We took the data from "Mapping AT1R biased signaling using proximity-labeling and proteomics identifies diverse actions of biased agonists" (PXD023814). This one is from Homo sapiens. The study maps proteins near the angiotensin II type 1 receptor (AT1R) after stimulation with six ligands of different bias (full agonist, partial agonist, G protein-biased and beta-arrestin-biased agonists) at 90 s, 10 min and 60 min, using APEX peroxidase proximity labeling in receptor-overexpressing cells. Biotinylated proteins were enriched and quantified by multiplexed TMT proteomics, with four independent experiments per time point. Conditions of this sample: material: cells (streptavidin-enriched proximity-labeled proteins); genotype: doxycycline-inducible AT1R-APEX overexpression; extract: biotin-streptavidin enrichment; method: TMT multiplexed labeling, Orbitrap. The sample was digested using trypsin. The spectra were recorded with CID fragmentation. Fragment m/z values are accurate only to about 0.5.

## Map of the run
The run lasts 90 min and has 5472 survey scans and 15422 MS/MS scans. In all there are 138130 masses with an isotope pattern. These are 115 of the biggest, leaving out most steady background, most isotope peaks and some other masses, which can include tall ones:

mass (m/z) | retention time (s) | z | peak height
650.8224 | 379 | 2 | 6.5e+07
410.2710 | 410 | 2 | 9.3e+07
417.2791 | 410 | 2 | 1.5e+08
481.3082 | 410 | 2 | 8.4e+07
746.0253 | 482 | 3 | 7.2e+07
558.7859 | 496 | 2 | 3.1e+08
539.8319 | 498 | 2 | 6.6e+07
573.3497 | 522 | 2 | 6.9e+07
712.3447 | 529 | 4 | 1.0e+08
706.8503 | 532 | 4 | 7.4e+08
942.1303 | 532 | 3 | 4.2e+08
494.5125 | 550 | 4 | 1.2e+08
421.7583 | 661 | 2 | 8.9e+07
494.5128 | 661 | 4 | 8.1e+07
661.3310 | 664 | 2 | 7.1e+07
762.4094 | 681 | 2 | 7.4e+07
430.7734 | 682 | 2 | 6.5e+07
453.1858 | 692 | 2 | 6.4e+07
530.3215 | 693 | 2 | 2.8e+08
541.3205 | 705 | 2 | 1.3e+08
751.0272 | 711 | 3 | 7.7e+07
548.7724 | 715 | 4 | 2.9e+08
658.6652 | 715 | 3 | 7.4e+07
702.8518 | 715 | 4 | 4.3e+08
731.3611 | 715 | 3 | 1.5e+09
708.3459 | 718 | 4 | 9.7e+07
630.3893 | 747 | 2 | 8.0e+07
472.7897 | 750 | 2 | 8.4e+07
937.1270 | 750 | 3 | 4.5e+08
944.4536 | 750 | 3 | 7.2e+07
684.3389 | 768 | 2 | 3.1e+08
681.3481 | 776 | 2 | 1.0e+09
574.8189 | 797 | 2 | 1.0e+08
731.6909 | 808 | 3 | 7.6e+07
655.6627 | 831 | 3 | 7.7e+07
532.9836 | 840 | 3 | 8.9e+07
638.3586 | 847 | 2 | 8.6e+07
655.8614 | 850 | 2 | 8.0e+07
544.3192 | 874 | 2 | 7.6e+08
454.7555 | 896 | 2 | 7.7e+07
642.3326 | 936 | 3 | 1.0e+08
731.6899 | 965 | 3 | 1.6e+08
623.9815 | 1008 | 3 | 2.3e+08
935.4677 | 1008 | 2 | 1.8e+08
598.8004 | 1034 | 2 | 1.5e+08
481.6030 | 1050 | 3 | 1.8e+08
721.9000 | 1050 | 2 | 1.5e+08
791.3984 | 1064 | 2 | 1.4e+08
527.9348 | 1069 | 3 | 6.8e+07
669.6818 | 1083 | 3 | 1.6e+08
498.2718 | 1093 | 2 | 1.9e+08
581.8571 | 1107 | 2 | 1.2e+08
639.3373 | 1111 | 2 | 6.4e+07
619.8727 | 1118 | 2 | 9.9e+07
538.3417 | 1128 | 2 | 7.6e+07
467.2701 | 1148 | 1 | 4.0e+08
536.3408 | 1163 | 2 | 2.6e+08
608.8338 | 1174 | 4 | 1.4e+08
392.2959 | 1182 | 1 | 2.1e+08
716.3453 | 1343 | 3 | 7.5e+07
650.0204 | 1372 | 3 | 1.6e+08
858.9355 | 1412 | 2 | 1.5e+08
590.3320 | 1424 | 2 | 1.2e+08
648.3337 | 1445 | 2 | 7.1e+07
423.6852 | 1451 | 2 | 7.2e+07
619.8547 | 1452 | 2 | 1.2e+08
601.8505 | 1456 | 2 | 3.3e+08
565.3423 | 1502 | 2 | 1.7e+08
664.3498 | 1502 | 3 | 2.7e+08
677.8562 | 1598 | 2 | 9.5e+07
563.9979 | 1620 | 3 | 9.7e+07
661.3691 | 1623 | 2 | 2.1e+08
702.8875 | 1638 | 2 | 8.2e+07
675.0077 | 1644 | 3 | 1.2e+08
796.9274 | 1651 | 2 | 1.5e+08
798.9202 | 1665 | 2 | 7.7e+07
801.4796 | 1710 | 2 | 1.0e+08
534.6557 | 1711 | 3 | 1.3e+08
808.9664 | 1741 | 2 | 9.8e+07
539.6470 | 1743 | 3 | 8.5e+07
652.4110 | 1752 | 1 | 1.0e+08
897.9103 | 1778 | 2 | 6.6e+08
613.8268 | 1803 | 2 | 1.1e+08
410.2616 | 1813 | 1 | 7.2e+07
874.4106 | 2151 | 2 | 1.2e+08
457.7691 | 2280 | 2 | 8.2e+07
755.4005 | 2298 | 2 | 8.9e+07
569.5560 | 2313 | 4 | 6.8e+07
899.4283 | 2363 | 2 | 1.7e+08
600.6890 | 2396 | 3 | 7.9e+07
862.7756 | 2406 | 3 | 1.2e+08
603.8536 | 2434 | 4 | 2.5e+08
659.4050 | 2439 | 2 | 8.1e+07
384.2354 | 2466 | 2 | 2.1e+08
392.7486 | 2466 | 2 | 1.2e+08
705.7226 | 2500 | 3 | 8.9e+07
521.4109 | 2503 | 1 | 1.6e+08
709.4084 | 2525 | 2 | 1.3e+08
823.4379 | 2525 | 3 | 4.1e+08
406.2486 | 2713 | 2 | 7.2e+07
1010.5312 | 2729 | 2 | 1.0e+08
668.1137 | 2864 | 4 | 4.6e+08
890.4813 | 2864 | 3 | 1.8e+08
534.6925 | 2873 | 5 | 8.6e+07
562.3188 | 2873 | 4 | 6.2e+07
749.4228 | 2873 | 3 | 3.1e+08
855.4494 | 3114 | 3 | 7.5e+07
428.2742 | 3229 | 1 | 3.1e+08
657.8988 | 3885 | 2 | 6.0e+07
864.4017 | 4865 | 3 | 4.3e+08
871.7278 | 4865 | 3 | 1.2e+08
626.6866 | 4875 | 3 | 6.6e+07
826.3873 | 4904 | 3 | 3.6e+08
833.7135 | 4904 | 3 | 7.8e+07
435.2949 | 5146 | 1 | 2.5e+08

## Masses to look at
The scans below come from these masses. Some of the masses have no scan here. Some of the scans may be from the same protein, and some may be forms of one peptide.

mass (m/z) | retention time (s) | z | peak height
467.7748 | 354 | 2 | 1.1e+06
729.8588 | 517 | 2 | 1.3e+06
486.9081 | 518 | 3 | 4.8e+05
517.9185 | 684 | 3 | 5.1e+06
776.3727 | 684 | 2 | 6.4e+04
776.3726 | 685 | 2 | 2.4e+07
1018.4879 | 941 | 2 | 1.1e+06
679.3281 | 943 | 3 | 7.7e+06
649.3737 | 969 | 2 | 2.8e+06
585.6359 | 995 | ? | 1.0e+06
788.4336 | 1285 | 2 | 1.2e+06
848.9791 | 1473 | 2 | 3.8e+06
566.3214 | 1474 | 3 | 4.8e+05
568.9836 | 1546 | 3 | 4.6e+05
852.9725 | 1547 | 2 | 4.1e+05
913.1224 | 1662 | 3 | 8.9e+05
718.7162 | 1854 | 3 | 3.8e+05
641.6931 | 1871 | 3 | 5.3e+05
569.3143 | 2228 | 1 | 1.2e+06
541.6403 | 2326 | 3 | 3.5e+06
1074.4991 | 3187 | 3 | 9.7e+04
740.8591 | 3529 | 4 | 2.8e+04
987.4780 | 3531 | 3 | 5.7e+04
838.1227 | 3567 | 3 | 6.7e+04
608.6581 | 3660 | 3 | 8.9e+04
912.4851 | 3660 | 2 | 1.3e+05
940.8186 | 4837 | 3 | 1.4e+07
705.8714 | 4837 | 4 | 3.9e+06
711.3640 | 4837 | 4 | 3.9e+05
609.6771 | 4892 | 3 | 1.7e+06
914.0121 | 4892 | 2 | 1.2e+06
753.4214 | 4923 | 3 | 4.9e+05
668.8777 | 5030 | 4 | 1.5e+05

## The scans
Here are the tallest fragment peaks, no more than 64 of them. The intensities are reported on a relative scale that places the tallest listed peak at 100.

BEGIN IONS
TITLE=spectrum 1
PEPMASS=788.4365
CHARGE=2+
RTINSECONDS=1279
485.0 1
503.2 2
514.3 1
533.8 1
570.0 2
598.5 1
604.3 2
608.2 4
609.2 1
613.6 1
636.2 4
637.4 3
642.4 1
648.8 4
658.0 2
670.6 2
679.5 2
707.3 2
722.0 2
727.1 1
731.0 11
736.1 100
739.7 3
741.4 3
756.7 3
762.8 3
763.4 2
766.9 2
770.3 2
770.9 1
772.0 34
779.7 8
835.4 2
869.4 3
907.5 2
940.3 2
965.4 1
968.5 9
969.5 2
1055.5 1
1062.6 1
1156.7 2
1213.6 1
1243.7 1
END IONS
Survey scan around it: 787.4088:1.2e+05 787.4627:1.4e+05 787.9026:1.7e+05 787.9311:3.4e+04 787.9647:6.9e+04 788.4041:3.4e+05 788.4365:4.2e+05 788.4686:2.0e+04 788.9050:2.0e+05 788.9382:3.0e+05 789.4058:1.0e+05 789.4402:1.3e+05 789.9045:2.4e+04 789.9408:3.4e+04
Fragment annotation:
- 608.2: y6
- 741.4: b5
- 869.4: b6
- 968.5: b7
- 1156.7: b9
- 503.2: y5-H2O
- 609.2: y6 13C
- 969.5: b7 13C
Top hit: [TMT6plex]-QGVQVQVSTSNIS
Confidence: fairly confident

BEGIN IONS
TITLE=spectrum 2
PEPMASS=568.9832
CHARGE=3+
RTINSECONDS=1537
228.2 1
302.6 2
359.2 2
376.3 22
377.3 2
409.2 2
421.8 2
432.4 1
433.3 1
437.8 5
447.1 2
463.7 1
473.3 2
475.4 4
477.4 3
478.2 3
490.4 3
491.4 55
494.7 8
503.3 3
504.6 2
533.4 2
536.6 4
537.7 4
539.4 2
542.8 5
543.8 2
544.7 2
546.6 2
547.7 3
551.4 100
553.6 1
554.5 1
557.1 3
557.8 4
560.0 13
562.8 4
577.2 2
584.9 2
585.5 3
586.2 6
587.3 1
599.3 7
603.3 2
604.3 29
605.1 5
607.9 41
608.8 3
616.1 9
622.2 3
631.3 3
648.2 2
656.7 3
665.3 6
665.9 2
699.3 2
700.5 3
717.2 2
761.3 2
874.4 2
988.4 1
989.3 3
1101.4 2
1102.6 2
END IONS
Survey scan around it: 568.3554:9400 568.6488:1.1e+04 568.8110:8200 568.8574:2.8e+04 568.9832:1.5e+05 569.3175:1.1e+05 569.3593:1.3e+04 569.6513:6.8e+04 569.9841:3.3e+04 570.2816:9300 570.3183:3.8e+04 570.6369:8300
Fragment annotation:
- 376.3: y1
- 491.4: y2
- 604.3: y3
- 537.7: y7^2
- 503.3: b2
- 631.3: b3
- 437.8: b5^2
- 494.7: b6^2
- 551.4: b7^2
- 607.9: b8^2
- 665.3: b9^2
- 473.3: y2-H2O
- 700.5: y4-NH3
- 475.4: a2
- 603.3: a3
- 377.3: y1 13C
- 605.1: y3 13C
Top hit: [TMT6plex]-C[Carbamidomethyl]LQNENLIDK[TMT6plex]
Confidence: confident

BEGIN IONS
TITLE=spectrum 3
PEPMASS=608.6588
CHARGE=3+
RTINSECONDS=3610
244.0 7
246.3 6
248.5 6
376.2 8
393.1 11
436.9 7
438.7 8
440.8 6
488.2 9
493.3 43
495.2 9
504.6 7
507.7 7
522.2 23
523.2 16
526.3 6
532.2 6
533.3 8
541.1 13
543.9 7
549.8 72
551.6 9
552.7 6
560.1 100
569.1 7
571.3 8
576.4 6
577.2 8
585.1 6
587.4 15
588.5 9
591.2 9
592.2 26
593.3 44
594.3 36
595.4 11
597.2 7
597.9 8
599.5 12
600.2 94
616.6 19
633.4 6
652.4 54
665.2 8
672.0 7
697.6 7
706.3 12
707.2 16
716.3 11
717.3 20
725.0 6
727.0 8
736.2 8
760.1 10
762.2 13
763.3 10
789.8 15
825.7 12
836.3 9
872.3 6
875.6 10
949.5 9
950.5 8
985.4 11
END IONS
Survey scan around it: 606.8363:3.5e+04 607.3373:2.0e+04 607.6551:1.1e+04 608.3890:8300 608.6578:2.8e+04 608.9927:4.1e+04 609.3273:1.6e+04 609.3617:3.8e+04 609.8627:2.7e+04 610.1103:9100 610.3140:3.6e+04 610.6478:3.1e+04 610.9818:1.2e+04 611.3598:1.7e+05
Fragment annotation:
- 246.3: y2
- 393.1: y3
- 522.2: y4
- 593.3: y5
- 706.3: y6
- 949.5: y8
- 633.4: b3
- 762.2: b4
- 875.6: b5
- 495.2: b6^2
- 560.1: b7^2
- 616.6: b8^2
- 716.3: b10^2
- 789.8: b11^2
- 825.7: b12^2
- 376.2: y3-NH3
- 587.4: y10-H2O^2
- 488.2: b2-NH3
Top hit: [TMT6plex]-QFQELNELAEFAR
Confidence: confident

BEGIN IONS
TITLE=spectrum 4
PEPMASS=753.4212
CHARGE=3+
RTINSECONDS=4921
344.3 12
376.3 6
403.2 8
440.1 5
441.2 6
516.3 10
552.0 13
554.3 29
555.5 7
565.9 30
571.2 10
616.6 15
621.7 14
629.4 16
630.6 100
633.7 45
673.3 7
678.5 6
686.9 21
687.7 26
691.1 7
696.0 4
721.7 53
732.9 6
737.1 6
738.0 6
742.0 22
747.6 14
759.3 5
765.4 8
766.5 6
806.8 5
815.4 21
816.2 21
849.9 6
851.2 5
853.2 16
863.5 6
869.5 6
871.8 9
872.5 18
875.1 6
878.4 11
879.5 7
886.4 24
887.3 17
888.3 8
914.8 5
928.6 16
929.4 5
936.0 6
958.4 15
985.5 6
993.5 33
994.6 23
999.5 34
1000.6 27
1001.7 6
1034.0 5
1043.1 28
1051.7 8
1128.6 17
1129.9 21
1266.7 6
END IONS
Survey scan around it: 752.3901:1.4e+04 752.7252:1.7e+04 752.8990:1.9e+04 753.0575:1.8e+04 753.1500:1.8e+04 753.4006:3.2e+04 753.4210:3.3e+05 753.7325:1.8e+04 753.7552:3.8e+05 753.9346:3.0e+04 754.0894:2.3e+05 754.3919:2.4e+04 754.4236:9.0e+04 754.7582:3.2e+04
Fragment annotation:
- 403.2: y3
- 516.3: y4
- 629.4: y5
- 886.4: y7
- 999.5: y8
- 1128.6: y9
- 633.7: y10^2
- 853.2: y14^2
- 958.4: y16^2
- 344.3: b1
- 441.2: b2
- 554.3: b3
- 765.4: b5
- 878.4: b6
- 993.5: b7
- 565.9: b8^2
- 630.6: b9^2
- 686.9: b10^2
- 815.4: b12^2
- 872.5: b13^2
- 928.6: b14^2
- 869.5: y7-NH3
- 742.0: b11-H2O^2
- 555.5: b3 13C
- 879.5: b6 13C
- 887.3: y7 13C
- 994.6: b7 13C
- 1000.6: y8 13C
Top hit: [TMT6plex]-NPLPNIDHELQELLIDR
Confidence: confident

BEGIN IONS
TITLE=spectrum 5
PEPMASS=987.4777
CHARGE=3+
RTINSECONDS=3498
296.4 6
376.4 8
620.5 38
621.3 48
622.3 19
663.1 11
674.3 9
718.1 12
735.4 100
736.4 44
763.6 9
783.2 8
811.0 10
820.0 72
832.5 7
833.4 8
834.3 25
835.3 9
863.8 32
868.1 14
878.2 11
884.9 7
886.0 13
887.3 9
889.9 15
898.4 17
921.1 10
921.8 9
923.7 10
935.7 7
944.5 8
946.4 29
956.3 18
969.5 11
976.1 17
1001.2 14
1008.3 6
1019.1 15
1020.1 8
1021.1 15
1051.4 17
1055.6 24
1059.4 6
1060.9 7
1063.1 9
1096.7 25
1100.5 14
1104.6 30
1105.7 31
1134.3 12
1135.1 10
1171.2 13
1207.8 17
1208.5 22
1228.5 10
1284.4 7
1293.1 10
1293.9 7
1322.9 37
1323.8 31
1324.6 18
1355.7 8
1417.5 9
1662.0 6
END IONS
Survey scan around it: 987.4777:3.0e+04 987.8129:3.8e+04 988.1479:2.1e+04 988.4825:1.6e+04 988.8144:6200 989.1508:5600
Fragment annotation:
- 376.4: y1
- 620.5: y3
- 735.4: y4
- 834.3: y5
- 820.0: y12^2
- 1008.3: y15^2
- 946.4: b6
- 1207.8: b8
- 1322.9: b9
- 898.4: b13^2
- 956.3: b14^2
- 1171.2: b18^2
- 1293.1: b20^2
- 811.0: y12-H2O^2
- 1104.6: b17-H2O^2
- 736.4: y4 13C
- 835.3: y5 13C
- 1323.8: b9 13C
Top hit: [TMT6plex]-LPQQSYNFDPDTC[Carbamidomethyl]DESVDPFK[TMT6plex]
Confidence: confident

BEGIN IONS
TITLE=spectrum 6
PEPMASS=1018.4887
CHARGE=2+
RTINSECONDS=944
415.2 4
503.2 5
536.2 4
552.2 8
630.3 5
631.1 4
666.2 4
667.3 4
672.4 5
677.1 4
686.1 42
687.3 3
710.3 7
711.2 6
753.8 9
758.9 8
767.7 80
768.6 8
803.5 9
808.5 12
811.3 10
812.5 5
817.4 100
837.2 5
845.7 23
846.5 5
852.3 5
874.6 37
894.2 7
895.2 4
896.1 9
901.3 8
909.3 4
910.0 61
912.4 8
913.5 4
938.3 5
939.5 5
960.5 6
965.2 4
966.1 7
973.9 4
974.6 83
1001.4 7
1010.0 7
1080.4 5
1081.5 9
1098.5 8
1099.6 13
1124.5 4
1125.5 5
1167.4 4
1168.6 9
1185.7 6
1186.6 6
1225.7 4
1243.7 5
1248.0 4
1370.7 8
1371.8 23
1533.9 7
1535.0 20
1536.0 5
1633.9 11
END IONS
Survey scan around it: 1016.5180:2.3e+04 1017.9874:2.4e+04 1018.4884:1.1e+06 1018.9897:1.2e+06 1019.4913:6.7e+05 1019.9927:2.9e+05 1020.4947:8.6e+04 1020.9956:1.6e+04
Fragment annotation:
- 503.2: y6
- 666.2: y7
- 938.3: y10
- 1124.5: y11
- 415.2: b2
- 552.2: b3
- 710.3: b5
- 811.3: b6
- 912.4: b7
- 1098.5: b8
- 1370.7: b11
- 686.1: b11^2
- 767.7: b12^2
- 845.7: b14^2
- 1080.4: b8-H2O
- 1081.5: b8-NH3
- 1167.4: b9-H2O
- 812.5: b6 13C
- 913.5: b7 13C
Top hit: [TMT6plex]-NAHSATTWSGQYVGGAEA
Confidence: confident

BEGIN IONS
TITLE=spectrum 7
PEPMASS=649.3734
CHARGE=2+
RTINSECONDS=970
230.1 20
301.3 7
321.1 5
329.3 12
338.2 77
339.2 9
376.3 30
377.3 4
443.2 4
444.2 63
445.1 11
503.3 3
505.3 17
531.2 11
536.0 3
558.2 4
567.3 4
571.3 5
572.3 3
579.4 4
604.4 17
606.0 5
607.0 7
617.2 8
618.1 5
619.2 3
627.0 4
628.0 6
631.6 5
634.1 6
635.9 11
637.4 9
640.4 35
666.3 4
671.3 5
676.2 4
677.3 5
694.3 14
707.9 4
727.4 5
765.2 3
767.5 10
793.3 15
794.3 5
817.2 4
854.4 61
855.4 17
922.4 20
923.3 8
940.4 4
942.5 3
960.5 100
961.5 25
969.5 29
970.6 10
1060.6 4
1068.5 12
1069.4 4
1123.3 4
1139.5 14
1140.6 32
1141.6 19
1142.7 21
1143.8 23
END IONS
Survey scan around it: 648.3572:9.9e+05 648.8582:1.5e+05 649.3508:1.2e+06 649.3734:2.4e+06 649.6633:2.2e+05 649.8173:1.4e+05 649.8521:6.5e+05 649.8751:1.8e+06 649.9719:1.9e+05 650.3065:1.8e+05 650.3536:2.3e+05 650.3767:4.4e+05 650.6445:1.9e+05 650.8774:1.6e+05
Fragment annotation:
- 376.3: y1
- 505.3: y2
- 604.4: y3
- 767.5: y4
- 854.4: y5
- 969.5: y6
- 329.3: b1
- 444.2: b2
- 531.2: b3
- 694.3: b4
- 793.3: b5
- 922.4: b6
- 676.2: b4-H2O
- 301.3: a1
- 503.3: a3
- 640.4: prec-H2O^2
- 377.3: y1 13C
- 445.1: b2 13C
- 794.3: b5 13C
- 855.4: y5 13C
- 923.3: b6 13C
- 970.6: y6 13C
Top hit: [TMT6plex]-VDSYVEK[TMT6plex]
Confidence: confident

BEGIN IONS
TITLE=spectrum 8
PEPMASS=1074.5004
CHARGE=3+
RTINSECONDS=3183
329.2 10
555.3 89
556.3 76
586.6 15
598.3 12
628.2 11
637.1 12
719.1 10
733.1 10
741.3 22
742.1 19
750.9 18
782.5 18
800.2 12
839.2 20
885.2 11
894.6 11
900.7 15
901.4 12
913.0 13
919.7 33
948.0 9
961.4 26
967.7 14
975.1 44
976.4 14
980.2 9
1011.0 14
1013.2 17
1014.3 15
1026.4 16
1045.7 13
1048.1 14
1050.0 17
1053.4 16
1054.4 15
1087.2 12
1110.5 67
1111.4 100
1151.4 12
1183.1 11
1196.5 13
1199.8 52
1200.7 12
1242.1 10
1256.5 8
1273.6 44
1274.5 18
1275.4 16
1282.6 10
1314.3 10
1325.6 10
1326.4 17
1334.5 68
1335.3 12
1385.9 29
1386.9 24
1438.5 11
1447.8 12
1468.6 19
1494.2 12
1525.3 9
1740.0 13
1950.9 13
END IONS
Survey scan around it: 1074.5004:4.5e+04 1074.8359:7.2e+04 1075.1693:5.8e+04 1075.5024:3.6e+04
Fragment annotation:
- 329.2: y3
- 555.3: y5
- 741.3: y6
- 1110.5: y11
- 1273.6: y12
- 1468.6: y30^2
- 1199.8: b10
- 975.1: b19^2
- 1334.5: b26^2
- 1256.5: b11 or y12-NH3
- 1200.7: b10 13C
- 1274.5: y12 13C
Top hit: [TMT6plex]-GGGPAETTWLGEGGGGDGYYPSGGAWPEPGR
Confidence: fairly confident

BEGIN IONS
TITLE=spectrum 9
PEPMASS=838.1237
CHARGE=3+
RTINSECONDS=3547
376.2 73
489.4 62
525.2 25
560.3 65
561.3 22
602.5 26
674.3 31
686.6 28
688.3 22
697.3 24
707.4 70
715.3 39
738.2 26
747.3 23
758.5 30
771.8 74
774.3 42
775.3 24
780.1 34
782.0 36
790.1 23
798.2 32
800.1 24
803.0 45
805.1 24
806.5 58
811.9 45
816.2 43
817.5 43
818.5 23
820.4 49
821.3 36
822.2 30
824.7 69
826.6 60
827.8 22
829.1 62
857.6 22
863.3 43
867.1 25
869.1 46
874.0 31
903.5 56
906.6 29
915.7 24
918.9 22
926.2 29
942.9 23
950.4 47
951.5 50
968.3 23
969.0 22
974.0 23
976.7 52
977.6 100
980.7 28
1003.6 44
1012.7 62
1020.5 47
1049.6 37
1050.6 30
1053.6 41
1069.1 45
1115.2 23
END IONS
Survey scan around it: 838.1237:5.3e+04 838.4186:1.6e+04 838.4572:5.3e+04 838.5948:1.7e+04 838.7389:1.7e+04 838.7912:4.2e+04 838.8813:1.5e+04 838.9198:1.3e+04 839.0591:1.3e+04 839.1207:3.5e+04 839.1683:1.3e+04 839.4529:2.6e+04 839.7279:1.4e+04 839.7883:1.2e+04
Fragment annotation:
- 376.2: y1
- 489.4: y2
- 560.3: y3
- 707.4: y4
- 1020.5: y7
- 697.3: y10^2
- 782.0: y12^2
- 976.7: y15^2
- 674.3: b4
- 950.4: b6
- 1049.6: b7
- 525.2: b7^2
- 747.3: b11^2
- 903.5: b14^2
- 1012.7: b16^2
- 1069.1: b17^2
- 561.3: y3 13C
- 1050.6: b7 13C
Top hit: [TMT6plex]-ESDIYIVANEEGQQFALK[TMT6plex]
Confidence: fairly confident

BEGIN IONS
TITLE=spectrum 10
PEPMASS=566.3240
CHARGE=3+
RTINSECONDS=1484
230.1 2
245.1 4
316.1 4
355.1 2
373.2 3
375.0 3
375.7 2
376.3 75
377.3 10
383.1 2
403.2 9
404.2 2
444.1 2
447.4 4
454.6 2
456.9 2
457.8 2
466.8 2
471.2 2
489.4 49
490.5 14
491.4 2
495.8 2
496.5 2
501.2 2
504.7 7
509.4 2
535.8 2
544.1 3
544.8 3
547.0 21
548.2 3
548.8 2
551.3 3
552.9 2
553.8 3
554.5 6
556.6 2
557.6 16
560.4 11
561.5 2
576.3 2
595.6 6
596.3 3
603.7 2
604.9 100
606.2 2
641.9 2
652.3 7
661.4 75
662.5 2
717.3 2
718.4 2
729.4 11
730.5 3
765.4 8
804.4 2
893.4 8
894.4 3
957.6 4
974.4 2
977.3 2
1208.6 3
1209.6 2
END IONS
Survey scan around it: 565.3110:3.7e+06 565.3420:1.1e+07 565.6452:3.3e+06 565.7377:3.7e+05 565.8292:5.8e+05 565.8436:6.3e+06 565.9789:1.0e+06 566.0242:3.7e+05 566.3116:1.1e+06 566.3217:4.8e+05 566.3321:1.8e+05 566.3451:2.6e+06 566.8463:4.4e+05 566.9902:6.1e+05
Fragment annotation:
- 376.3: y1
- 489.4: y2
- 245.1: y2^2
- 560.4: y3
- 804.4: y5
- 403.2: y5^2
- 551.3: b3
- 652.3: b4
- 765.4: b5
- 893.4: b6
- 447.4: b6^2
- 504.7: b7^2
- 1208.6: b9
- 604.9: b9^2
- 661.4: b10^2
- 495.8: b7-H2O^2
- 377.3: y1 13C
- 490.5: y2 13C
- 561.5: y3 13C
- 894.4: b6 13C
- 1209.6: b9 13C
Top hit: [TMT6plex]-GYTTLQDEAIK[TMT6plex]
Confidence: confident

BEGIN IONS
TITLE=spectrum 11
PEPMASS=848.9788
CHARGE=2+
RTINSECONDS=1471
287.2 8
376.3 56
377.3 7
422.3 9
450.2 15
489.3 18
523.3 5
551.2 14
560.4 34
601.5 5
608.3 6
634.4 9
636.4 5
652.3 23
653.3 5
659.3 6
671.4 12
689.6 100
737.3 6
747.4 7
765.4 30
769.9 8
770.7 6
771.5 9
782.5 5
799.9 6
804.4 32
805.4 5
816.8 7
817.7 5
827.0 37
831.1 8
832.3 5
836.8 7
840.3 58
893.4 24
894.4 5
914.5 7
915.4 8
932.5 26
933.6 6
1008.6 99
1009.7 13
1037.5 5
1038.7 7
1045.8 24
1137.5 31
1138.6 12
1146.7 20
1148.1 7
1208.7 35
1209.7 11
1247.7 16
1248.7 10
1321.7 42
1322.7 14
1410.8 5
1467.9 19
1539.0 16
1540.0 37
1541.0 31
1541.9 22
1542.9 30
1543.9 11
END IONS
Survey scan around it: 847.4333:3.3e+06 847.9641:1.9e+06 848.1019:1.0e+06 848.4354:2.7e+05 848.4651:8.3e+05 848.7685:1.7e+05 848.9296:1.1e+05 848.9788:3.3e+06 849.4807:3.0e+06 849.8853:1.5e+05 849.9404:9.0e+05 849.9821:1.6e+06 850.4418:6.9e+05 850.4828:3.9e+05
Same neutral mass as scan 10, at another charge and at about the same time. Shared peaks include that scan's b4, b5, b6, b9, y1, y2, y3 and y5.
Fragment annotation:
- 376.3: y1
- 489.3: y2
- 560.4: y3
- 689.6: y4
- 804.4: y5
- 932.5: y6
- 1045.8: y7
- 1146.7: y8
- 1247.7: y9
- 1410.8: y10
- 287.2: b1
- 450.2: b2
- 551.2: b3
- 652.3: b4
- 765.4: b5
- 893.4: b6
- 1008.6: b7
- 1137.5: b8
- 1208.7: b9
- 1321.7: b10
- 671.4: y4-H2O
- 914.5: y6-H2O
- 915.4: y6-NH3
- 634.4: b4-H2O
- 747.4: b5-H2O
- 422.3: a2
- 737.3: a5
- 840.3: prec-H2O^2
- 377.3: y1 13C
- 653.3: b4 13C
- 805.4: y5 13C
- 894.4: b6 13C
- 933.6: y6 13C
- 1009.7: b7 13C
- 1138.6: b8 13C
- 1209.7: b9 13C
- 1248.7: y9 13C
- 1322.7: b10 13C
Top hit: [TMT6plex]-GYTTLQDEAIK[TMT6plex]
Confidence: confident

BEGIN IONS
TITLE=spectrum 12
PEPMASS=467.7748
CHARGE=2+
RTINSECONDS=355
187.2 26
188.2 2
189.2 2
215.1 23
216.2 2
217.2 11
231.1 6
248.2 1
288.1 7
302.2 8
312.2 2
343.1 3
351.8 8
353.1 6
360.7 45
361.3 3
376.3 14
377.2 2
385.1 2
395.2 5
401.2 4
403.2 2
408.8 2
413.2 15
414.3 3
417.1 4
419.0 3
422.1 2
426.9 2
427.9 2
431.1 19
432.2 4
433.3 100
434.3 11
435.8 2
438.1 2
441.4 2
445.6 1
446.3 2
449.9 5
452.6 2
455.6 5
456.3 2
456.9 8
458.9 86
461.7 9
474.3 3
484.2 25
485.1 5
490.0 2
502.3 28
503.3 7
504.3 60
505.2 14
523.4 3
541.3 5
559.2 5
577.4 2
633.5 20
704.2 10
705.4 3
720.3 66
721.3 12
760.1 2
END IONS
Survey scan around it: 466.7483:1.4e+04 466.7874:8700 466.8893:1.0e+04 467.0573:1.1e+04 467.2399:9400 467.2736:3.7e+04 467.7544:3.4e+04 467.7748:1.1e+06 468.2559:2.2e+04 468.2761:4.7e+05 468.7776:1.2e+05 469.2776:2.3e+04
Fragment annotation:
- 376.3: y1
- 433.3: y2
- 504.3: y3
- 633.5: y4
- 720.3: y5
- 360.7: y5^2
- 215.1: b2
- 302.2: b3
- 431.1: b4
- 502.3: b5
- 559.2: b6
- 351.8: y5-H2O^2
- 413.2: b4-H2O
- 484.2: b5-H2O
- 541.3: b6-H2O
- 187.2: a2
- 403.2: a4
- 474.3: a5
- 458.9: prec-H2O^2
- 377.2: y1 13C
- 414.3: b4-H2O 13C
- 432.2: b4 13C
- 434.3: y2 13C
- 485.1: b5-H2O 13C
- 503.3: b5 13C
- 505.2: y3 13C
- 721.3: y5 13C
Top hit: TLSEAGK[TMT6plex]
Confidence: confident

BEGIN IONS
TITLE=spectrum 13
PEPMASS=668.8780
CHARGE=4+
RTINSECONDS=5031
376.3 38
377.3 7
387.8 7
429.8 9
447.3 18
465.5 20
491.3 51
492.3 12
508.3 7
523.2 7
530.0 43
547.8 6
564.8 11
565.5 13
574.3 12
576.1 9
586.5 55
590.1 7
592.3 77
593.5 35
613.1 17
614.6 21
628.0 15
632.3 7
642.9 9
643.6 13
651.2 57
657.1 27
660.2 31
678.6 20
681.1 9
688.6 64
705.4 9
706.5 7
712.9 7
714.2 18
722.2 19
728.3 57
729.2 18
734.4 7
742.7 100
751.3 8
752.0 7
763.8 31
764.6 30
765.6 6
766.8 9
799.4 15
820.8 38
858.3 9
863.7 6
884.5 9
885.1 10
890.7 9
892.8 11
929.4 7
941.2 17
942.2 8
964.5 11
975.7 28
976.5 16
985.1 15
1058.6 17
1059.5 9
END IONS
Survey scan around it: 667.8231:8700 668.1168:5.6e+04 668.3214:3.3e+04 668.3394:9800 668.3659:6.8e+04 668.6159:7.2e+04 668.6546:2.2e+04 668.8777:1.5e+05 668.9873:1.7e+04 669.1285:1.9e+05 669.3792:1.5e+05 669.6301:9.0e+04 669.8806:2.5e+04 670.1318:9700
Fragment annotation:
- 376.3: y1
- 491.3: y2
- 592.3: y3
- 705.4: y4
- 751.3: y11^2
- 858.3: b5
- 929.4: b6
- 1058.6: b7
- 763.8: b11^2
- 820.8: b12^2
- 884.5: b13^2
- 941.2: b14^2
- 975.7: b15-H2O^2
- 574.3: y3-H2O or y8^2
- 377.3: y1 13C
- 492.3: y2 13C
- 1059.5: b7 13C
Top hit: [TMT6plex]-LQEEEAELQQVLQLSLTDK[TMT6plex]
Confidence: confident

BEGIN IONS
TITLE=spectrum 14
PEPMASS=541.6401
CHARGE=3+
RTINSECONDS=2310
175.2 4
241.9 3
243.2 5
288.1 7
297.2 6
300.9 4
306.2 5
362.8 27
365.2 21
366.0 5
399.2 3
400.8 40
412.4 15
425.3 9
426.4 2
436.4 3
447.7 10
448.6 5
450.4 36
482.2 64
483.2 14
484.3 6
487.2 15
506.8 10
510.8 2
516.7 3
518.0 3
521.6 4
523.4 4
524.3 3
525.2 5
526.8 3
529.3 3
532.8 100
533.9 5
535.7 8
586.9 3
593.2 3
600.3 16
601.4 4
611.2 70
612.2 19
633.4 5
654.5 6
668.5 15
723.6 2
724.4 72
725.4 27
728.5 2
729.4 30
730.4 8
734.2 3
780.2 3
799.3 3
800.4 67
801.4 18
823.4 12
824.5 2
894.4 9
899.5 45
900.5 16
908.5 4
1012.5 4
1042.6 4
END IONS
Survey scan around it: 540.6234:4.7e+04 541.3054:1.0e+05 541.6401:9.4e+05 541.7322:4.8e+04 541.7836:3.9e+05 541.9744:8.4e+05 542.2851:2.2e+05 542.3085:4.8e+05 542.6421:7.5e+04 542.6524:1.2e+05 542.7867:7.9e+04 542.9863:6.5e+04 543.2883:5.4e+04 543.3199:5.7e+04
Fragment annotation:
- 175.2: y1
- 288.1: y2
- 425.3: y3
- 482.2: y4
- 611.2: y5
- 306.2: y5^2
- 724.4: y6
- 362.8: y6^2
- 823.4: y7
- 412.4: y7^2
- 894.4: y8
- 447.7: y8^2
- 487.2: b2
- 600.3: b3
- 729.4: b4
- 365.2: b4^2
- 800.4: b5
- 400.8: b5^2
- 899.5: b6
- 450.4: b6^2
- 1012.5: b7
- 506.8: b7^2
- 668.5: b10^2
- 593.2: y5-H2O
- 535.7: prec-H2O^3
- 426.4: y3 13C
- 483.2: y4 13C
- 601.4: b3 13C
- 612.2: y5 13C
- 725.4: y6 13C
- 730.4: b4 13C
- 801.4: b5 13C
- 824.5: y7 13C
- 900.5: b6 13C
Top hit: [TMT6plex]-EQLEAVLEGHLR
Confidence: confident

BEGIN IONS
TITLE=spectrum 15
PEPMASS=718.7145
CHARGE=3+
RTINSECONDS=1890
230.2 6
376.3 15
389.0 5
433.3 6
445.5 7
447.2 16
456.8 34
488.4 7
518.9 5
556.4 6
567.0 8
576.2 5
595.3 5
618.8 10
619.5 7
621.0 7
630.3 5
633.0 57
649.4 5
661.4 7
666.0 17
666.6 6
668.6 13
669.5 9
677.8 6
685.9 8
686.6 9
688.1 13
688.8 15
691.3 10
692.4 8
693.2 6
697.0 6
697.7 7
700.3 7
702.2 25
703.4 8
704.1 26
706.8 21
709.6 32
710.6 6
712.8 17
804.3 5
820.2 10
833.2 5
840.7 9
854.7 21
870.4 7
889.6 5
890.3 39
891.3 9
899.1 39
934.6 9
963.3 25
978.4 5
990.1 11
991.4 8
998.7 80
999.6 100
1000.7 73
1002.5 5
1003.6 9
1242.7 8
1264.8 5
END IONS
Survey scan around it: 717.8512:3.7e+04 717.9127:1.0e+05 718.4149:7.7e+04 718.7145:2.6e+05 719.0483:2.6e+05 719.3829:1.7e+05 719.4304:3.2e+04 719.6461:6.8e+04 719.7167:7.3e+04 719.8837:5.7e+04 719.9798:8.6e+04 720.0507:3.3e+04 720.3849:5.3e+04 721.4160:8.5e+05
Fragment annotation:
- 376.3: y1
- 447.2: y2
- 576.2: y3
- 833.2: y5
- 890.3: y6
- 677.8: y10^2
- 706.8: y11^2
- 820.2: y14^2
- 870.4: y15^2
- 899.1: y16^2
- 934.6: y17^2
- 630.3: b6
- 633.0: b12^2
- 661.4: b13^2
- 709.6: b14^2
- 854.7: b16^2
- 712.8: prec-H2O^3
- 891.3: y6 13C
Top hit: [TMT6plex]-GAGTGGLGLTVEGPC[Carbamidomethyl]EAK[TMT6plex] plus a sodium ion in place of a proton (+21.982 Da), site not determined
Confidence: fairly confident

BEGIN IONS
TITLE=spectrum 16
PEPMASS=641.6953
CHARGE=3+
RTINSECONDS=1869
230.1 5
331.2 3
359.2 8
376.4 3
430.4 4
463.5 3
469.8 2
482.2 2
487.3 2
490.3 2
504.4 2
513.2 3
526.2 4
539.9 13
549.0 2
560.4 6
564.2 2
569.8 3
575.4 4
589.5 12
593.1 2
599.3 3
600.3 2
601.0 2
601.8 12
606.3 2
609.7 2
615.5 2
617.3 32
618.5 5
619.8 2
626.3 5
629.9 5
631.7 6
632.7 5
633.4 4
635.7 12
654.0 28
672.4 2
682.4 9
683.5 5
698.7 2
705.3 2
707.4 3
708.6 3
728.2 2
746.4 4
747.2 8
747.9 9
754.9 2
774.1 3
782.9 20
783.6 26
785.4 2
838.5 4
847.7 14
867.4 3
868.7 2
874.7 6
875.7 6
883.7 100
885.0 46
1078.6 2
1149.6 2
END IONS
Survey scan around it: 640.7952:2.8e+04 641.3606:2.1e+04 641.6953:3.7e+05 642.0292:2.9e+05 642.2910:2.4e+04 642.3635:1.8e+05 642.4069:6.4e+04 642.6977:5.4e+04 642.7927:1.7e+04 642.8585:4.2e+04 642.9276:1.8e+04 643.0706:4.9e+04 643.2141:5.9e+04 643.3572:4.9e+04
Fragment annotation:
- 376.4: y1
- 463.5: y2
- 560.4: y3
- 617.3: y4
- 867.4: y6
- 469.8: y7^2
- 526.2: y8^2
- 626.3: y10^2
- 782.9: y15^2
- 430.4: b2
- 487.3: b3
- 672.4: b6
- 785.4: b7
- 654.0: b12^2
- 682.4: b13^2
- 599.3: y4-H2O
- 331.2: a1
- 635.7: prec-H2O^3
- 618.5: y4 13C
Top hit: [TMT6plex]-EAGAGGLSIAVEGPSK[TMT6plex], carrying a sodium ion in place of a proton (+21.982 Da) at an undetermined site
Confidence: fairly confident

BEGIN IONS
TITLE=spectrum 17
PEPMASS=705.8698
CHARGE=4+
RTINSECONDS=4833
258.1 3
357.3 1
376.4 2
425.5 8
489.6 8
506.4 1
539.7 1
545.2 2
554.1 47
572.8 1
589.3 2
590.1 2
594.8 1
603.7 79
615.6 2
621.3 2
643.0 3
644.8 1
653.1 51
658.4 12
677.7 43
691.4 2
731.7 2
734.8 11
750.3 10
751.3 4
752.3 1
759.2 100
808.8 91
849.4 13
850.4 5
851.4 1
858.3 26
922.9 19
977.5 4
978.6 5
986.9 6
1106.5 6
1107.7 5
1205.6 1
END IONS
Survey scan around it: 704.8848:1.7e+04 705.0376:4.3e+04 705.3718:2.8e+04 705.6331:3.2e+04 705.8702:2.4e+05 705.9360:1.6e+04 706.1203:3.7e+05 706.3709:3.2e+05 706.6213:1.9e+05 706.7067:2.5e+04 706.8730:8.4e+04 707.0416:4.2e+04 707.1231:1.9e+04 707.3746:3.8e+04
Fragment annotation:
- 603.7: y11^2
- 677.7: y12^2
- 759.2: y13^2
- 808.8: y14^2
- 858.3: y15^2
- 922.9: y16^2
- 615.6: y16^3
- 986.9: y17^2
- 658.4: y17^3
- 621.3: b3
- 750.3: b4
- 849.4: b5
- 425.5: b5^2
- 977.5: b6
- 489.6: b6^2
- 1106.5: b7
- 554.1: b7^2
- 653.1: b9^2
- 751.3: b4 13C
- 850.4: b5 13C
Top hit: [TMT6plex]-LYDEVQEVVYFPAVVHDNLGER
Confidence: fairly confident

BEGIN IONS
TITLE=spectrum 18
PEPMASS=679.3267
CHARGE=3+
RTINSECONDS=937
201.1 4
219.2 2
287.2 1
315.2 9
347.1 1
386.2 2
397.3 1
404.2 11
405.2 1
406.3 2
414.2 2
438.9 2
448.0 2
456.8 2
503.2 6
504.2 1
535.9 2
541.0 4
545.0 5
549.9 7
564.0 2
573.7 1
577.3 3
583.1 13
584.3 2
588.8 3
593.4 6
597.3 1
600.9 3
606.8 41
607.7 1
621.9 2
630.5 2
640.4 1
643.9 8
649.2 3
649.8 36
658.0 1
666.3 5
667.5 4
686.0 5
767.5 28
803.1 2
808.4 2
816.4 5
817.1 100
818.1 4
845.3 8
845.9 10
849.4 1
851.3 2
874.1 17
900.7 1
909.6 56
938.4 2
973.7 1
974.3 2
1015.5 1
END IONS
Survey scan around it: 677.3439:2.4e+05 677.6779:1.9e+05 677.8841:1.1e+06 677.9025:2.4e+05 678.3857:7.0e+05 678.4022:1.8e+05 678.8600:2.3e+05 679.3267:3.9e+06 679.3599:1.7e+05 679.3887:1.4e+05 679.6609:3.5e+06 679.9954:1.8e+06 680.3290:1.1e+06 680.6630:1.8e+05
The same neutral mass as scan 6, in a different charge state and at about the same time. Shared peaks include scan 6's b11^2, b12^2, b14^2, y6, y7 and y10.
Fragment annotation:
- 404.2: y5
- 503.2: y6
- 666.3: y7
- 938.4: y10
- 549.9: b8^2
- 593.4: b9^2
- 686.0: b11^2
- 767.5: b12^2
- 817.1: b13^2
- 845.3: b14^2
- 874.1: b15^2
- 909.6: b16^2
- 201.1: y2-H2O
- 584.3: b9-H2O^2
- 405.2: y5 13C
- 504.2: y6 13C
Top hit: [TMT6plex]-NAHSATTWSGQYVGGAEA
Confidence: confident

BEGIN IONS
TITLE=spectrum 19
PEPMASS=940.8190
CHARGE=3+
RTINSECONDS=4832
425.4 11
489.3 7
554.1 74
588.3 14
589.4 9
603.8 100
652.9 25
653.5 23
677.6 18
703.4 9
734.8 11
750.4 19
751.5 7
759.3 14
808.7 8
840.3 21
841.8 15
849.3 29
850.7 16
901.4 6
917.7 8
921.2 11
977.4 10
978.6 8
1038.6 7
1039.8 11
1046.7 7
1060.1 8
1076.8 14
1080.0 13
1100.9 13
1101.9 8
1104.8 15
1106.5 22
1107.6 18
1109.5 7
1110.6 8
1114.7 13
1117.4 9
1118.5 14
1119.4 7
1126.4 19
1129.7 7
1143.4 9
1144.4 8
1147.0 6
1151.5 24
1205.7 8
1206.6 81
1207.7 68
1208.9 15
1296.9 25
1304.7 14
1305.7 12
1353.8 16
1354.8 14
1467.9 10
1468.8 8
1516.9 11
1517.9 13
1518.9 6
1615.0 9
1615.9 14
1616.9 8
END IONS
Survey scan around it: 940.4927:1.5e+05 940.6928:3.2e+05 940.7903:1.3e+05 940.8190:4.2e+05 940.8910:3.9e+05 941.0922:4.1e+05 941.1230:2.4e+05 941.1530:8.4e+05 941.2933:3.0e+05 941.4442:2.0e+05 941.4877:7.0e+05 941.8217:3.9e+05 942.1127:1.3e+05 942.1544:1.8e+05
The same neutral mass as scan 17, at another charge and at about the same time. Recurring here: scan 17's b4, b5^2, b7, b7^2, y11^2, y12^2, y13^2 and y14^2.
Fragment annotation:
- 588.3: y5
- 703.4: y6
- 840.3: y7
- 1038.6: y9
- 1109.5: y10
- 1206.6: y11
- 603.8: y11^2
- 1353.8: y12
- 677.6: y12^2
- 1516.9: y13
- 759.3: y13^2
- 1615.9: y14
- 808.7: y14^2
- 1100.9: y19^2
- 750.4: b4
- 425.4: b5^2
- 1106.5: b7
- 554.1: b7^2
- 1205.7: b8
- 1304.7: b9
- 1467.9: b10
- 1615.0: b11
- 1117.4: b17^2
- 977.4: b6 or y17-H2O^2
- 751.5: b4 13C
- 1107.6: b7 13C
- 1207.7: y11 13C
- 1305.7: b9 13C
- 1354.8: y12 13C
- 1468.8: b10 13C
- 1616.9: y14 13C
Top hit: [TMT6plex]-LYDEVQEVVYFPAVVHDNLGER
Confidence: confident

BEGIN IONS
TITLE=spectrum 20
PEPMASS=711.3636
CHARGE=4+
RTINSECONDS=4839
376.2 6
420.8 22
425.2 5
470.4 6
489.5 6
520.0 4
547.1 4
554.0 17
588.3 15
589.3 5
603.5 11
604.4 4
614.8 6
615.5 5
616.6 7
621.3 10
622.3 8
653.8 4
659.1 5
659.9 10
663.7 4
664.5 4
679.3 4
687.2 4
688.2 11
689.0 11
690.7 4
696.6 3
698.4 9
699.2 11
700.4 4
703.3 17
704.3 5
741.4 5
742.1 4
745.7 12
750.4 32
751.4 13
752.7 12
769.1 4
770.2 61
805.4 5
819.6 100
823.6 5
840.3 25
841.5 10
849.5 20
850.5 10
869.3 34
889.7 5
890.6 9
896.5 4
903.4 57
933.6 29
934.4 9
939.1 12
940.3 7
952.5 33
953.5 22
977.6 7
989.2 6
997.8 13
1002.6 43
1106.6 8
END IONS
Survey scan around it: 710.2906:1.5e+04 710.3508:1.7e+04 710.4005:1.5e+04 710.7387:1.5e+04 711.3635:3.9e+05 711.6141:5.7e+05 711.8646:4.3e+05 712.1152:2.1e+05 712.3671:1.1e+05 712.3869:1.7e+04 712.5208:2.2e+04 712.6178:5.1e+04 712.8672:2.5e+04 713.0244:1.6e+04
Fragment annotation: none made
Top hit: not identified

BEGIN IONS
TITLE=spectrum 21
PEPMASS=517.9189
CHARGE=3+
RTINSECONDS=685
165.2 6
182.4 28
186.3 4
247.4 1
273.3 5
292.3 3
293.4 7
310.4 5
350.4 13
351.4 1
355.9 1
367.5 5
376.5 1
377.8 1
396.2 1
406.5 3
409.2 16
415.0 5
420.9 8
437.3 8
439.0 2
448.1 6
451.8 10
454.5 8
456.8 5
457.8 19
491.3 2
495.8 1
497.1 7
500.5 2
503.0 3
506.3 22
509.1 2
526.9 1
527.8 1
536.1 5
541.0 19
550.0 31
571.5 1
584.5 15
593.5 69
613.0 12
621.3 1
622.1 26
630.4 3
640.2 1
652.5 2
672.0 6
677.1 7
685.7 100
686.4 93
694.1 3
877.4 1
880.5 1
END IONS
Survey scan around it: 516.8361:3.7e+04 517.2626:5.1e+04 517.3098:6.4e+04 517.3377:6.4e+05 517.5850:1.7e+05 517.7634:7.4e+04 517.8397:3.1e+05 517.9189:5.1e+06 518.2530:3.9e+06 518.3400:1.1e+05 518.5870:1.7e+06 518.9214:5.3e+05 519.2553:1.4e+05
Against scan 18, this peptide measures about 484.22 Da lighter. Shared peaks include scan 18's b8^2, b9^2 and b11^2. Shifted by that mass: scan 18's y7 to 182.4 (y1 here), y10 to 454.5 (y4 here).
Fragment annotation:
- 182.4: y1
- 310.4: y2
- 367.5: y3
- 454.5: y4
- 406.5: b6^2
- 550.0: b8^2
- 593.5: b9^2
- 622.1: b10^2
- 685.7: b11^2
- 292.3: y2-H2O
- 293.4: y2-NH3
- 350.4: y3-NH3
- 437.3: y4-NH3
- 448.1: b7-H2O^2
- 541.0: b8-H2O^2
- 584.5: b9-H2O^2
- 613.0: b10-H2O^2
- 677.1: b11-H2O^2
- 351.4: y3-NH3 13C
Top hit: [TMT6plex]-NAHSATTWSGQY
Confidence: confident

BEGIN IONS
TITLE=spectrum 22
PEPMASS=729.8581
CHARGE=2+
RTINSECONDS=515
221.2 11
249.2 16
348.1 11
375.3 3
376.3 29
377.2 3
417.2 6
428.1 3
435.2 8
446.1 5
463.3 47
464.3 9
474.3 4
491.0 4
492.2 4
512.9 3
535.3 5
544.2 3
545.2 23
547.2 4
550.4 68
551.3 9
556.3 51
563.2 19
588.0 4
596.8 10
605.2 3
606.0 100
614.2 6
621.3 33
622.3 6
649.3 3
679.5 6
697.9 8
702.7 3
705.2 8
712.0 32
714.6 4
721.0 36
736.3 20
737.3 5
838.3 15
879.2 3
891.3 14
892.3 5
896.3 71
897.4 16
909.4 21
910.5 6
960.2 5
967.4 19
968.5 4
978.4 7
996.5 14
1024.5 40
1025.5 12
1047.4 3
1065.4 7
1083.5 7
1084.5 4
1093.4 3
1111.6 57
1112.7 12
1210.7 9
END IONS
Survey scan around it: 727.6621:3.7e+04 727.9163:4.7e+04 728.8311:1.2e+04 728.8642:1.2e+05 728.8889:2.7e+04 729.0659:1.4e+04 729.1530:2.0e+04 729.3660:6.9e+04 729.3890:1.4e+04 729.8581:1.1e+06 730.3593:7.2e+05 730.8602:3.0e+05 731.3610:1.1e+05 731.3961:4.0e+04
Fragment annotation:
- 376.3: y1
- 463.3: y2
- 550.4: y3
- 621.3: y4
- 736.3: y5
- 896.3: y6
- 967.4: y7
- 1024.5: y8
- 512.9: y8^2
- 1111.6: y9
- 556.3: y9^2
- 1210.7: y10
- 606.0: y10^2
- 679.5: y11^2
- 249.2: b2
- 348.1: b3
- 435.2: b4
- 492.2: b5
- 563.2: b6
- 838.3: b8
- 909.4: b9
- 996.5: b10
- 1083.5: b11
- 1093.4: y9-H2O
- 596.8: y10-H2O^2
- 417.2: b4-H2O
- 474.3: b5-H2O
- 545.2: b6-H2O
- 705.2: b7-H2O
- 891.3: b9-H2O
- 978.4: b10-H2O
- 1065.4: b11-H2O
- 221.2: a2
- 535.3: a6
- 721.0: prec-H2O^2
- 377.2: y1 13C
- 551.3: y3 13C
- 622.3: y4 13C
- 737.3: y5 13C
- 892.3: b9-H2O 13C
- 897.4: y6 13C
- 910.5: b9 13C
- 968.5: y7 13C
- 1025.5: y8 13C
- 1084.5: b11 13C
- 1112.7: y9 13C
Top hit: TFVSGAC[Carbamidomethyl]DASSK[TMT6plex]
Confidence: confident

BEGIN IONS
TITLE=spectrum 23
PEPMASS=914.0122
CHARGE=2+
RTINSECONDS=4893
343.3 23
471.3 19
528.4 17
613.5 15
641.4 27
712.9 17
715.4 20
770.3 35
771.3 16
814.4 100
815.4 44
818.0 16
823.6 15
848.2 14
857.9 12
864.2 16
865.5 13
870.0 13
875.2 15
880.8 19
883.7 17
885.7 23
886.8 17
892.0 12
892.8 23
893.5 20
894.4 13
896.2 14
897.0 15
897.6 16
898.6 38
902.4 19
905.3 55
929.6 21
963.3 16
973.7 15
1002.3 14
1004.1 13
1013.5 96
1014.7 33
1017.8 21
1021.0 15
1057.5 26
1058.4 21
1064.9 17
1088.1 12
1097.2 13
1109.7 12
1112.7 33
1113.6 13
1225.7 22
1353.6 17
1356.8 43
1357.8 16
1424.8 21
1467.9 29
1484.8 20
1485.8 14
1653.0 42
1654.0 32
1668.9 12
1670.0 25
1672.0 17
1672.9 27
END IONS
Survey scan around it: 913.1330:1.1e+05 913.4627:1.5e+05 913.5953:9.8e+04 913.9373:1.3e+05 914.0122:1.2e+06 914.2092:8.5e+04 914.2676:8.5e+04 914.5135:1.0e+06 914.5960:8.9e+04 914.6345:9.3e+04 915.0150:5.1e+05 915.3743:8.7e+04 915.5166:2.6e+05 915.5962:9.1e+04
Fragment annotation:
- 715.4: y6
- 814.4: y7
- 929.6: y8
- 1057.5: y9
- 1356.8: y12
- 1484.8: y13
- 343.3: b1
- 471.3: b2
- 528.4: b3
- 641.4: b4
- 770.3: b5
- 898.6: b6
- 1013.5: b7
- 1112.7: b8
- 1225.7: b9
- 1353.6: b10
- 1424.8: b11
- 1653.0: b13
- 613.5: a4
- 905.3: prec-H2O^2
- 771.3: b5 13C
- 815.4: y7 13C
- 1014.7: b7 13C
- 1058.4: y9 13C
- 1113.6: b8 13C
- 1357.8: y12 13C
- 1485.8: y13 13C
- 1654.0: b13 13C
Top hit: [TMT6plex]-LQGLEQDVLQAIDR
Confidence: confident

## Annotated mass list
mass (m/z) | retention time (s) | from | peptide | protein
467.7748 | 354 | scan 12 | TLSEAGK[TMT6plex] | PLS3
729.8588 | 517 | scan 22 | TFVSGAC[Carbamidomethyl]DASSK[TMT6plex] | GNB4
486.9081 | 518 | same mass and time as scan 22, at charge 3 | TFVSGAC[Carbamidomethyl]DASSK[TMT6plex] | GNB4
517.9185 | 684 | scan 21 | [TMT6plex]-NAHSATTWSGQY | Streptavidin (P22629) of Streptomyces avidinii, a contaminant
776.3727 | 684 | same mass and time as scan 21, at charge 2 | [TMT6plex]-NAHSATTWSGQY | Streptavidin (P22629) of Streptomyces avidinii, a contaminant
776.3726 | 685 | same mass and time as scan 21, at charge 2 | [TMT6plex]-NAHSATTWSGQY | Streptavidin (P22629) of Streptomyces avidinii, a contaminant
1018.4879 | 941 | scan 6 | [TMT6plex]-NAHSATTWSGQYVGGAEA | Streptavidin (P22629) of Streptomyces avidinii, a contaminant
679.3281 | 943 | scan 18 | [TMT6plex]-NAHSATTWSGQYVGGAEA | Streptavidin (P22629) of Streptomyces avidinii, a contaminant
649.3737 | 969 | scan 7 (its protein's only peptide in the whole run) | [TMT6plex]-VDSYVEK[TMT6plex] | SLC39A8 (rests on one peptide)
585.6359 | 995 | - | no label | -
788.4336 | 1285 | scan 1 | [TMT6plex]-QGVQVQVSTSNIS | FASN
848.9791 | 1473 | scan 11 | [TMT6plex]-GYTTLQDEAIK[TMT6plex] | MYO10
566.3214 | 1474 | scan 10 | [TMT6plex]-GYTTLQDEAIK[TMT6plex] | MYO10
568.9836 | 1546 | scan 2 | [TMT6plex]-C[Carbamidomethyl]LQNENLIDK[TMT6plex] | SEC16A
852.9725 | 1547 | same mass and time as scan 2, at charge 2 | [TMT6plex]-C[Carbamidomethyl]LQNENLIDK[TMT6plex] | SEC16A
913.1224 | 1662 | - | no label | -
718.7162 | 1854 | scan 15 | [TMT6plex]-GAGTGGLGLTVEGPC[Carbamidomethyl]EAK[TMT6plex] with a sodium ion in place of a proton (+21.982 Da) (unlocalised) | FLNB (or a close relative)
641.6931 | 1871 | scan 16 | [TMT6plex]-EAGAGGLSIAVEGPSK[TMT6plex] plus a sodium ion in place of a proton (+21.982 Da), site not determined | FLNB (or a close relative)
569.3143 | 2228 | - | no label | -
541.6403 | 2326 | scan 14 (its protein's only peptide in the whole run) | [TMT6plex]-EQLEAVLEGHLR | TMEM94 (rests on one peptide)
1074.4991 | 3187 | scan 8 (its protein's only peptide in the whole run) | [TMT6plex]-GGGPAETTWLGEGGGGDGYYPSGGAWPEPGR | BAG4 (rests on one peptide)
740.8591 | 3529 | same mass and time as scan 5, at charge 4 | [TMT6plex]-LPQQSYNFDPDTC[Carbamidomethyl]DESVDPFK[TMT6plex] | TACC2 (or a close relative)
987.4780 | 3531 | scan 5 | [TMT6plex]-LPQQSYNFDPDTC[Carbamidomethyl]DESVDPFK[TMT6plex] | TACC2 (or a close relative)
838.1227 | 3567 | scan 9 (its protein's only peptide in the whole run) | [TMT6plex]-ESDIYIVANEEGQQFALK[TMT6plex] | RIOK2 (rests on one peptide)
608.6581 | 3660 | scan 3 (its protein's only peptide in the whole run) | [TMT6plex]-QFQELNELAEFAR | ORAI1 (rests on one peptide)
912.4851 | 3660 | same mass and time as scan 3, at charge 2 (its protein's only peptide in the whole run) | [TMT6plex]-QFQELNELAEFAR | ORAI1 (rests on one peptide)
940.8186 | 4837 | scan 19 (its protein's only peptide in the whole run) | [TMT6plex]-LYDEVQEVVYFPAVVHDNLGER | SCRN3 (rests on one peptide)
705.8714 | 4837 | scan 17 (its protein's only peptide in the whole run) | [TMT6plex]-LYDEVQEVVYFPAVVHDNLGER | SCRN3 (rests on one peptide)
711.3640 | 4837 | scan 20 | no label | -
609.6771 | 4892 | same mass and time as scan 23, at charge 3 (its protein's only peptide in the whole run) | [TMT6plex]-LQGLEQDVLQAIDR | NCKIPSD (rests on one peptide)
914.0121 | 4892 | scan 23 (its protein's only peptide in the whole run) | [TMT6plex]-LQGLEQDVLQAIDR | NCKIPSD (rests on one peptide)
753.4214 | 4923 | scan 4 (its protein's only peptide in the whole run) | [TMT6plex]-NPLPNIDHELQELLIDR | NOB1 (rests on one peptide)
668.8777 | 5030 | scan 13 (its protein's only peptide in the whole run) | [TMT6plex]-LQEEEAELQQVLQLSLTDK[TMT6plex] | ANKRD13A (rests on one peptide)

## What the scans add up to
- Scans 6, 18 and 21: 2 peptides of Streptavidin (P22629, Streptomyces avidinii), a common contaminant. These scans cover residues 109-126 of its 183 residues.
- Scans 15 and 16: 2 peptides of Filamin-B (FLNB, O75369). These scans cover residues 1067-1084 and 2220-2235 of its 2602 residues. Each could also come from a close relative.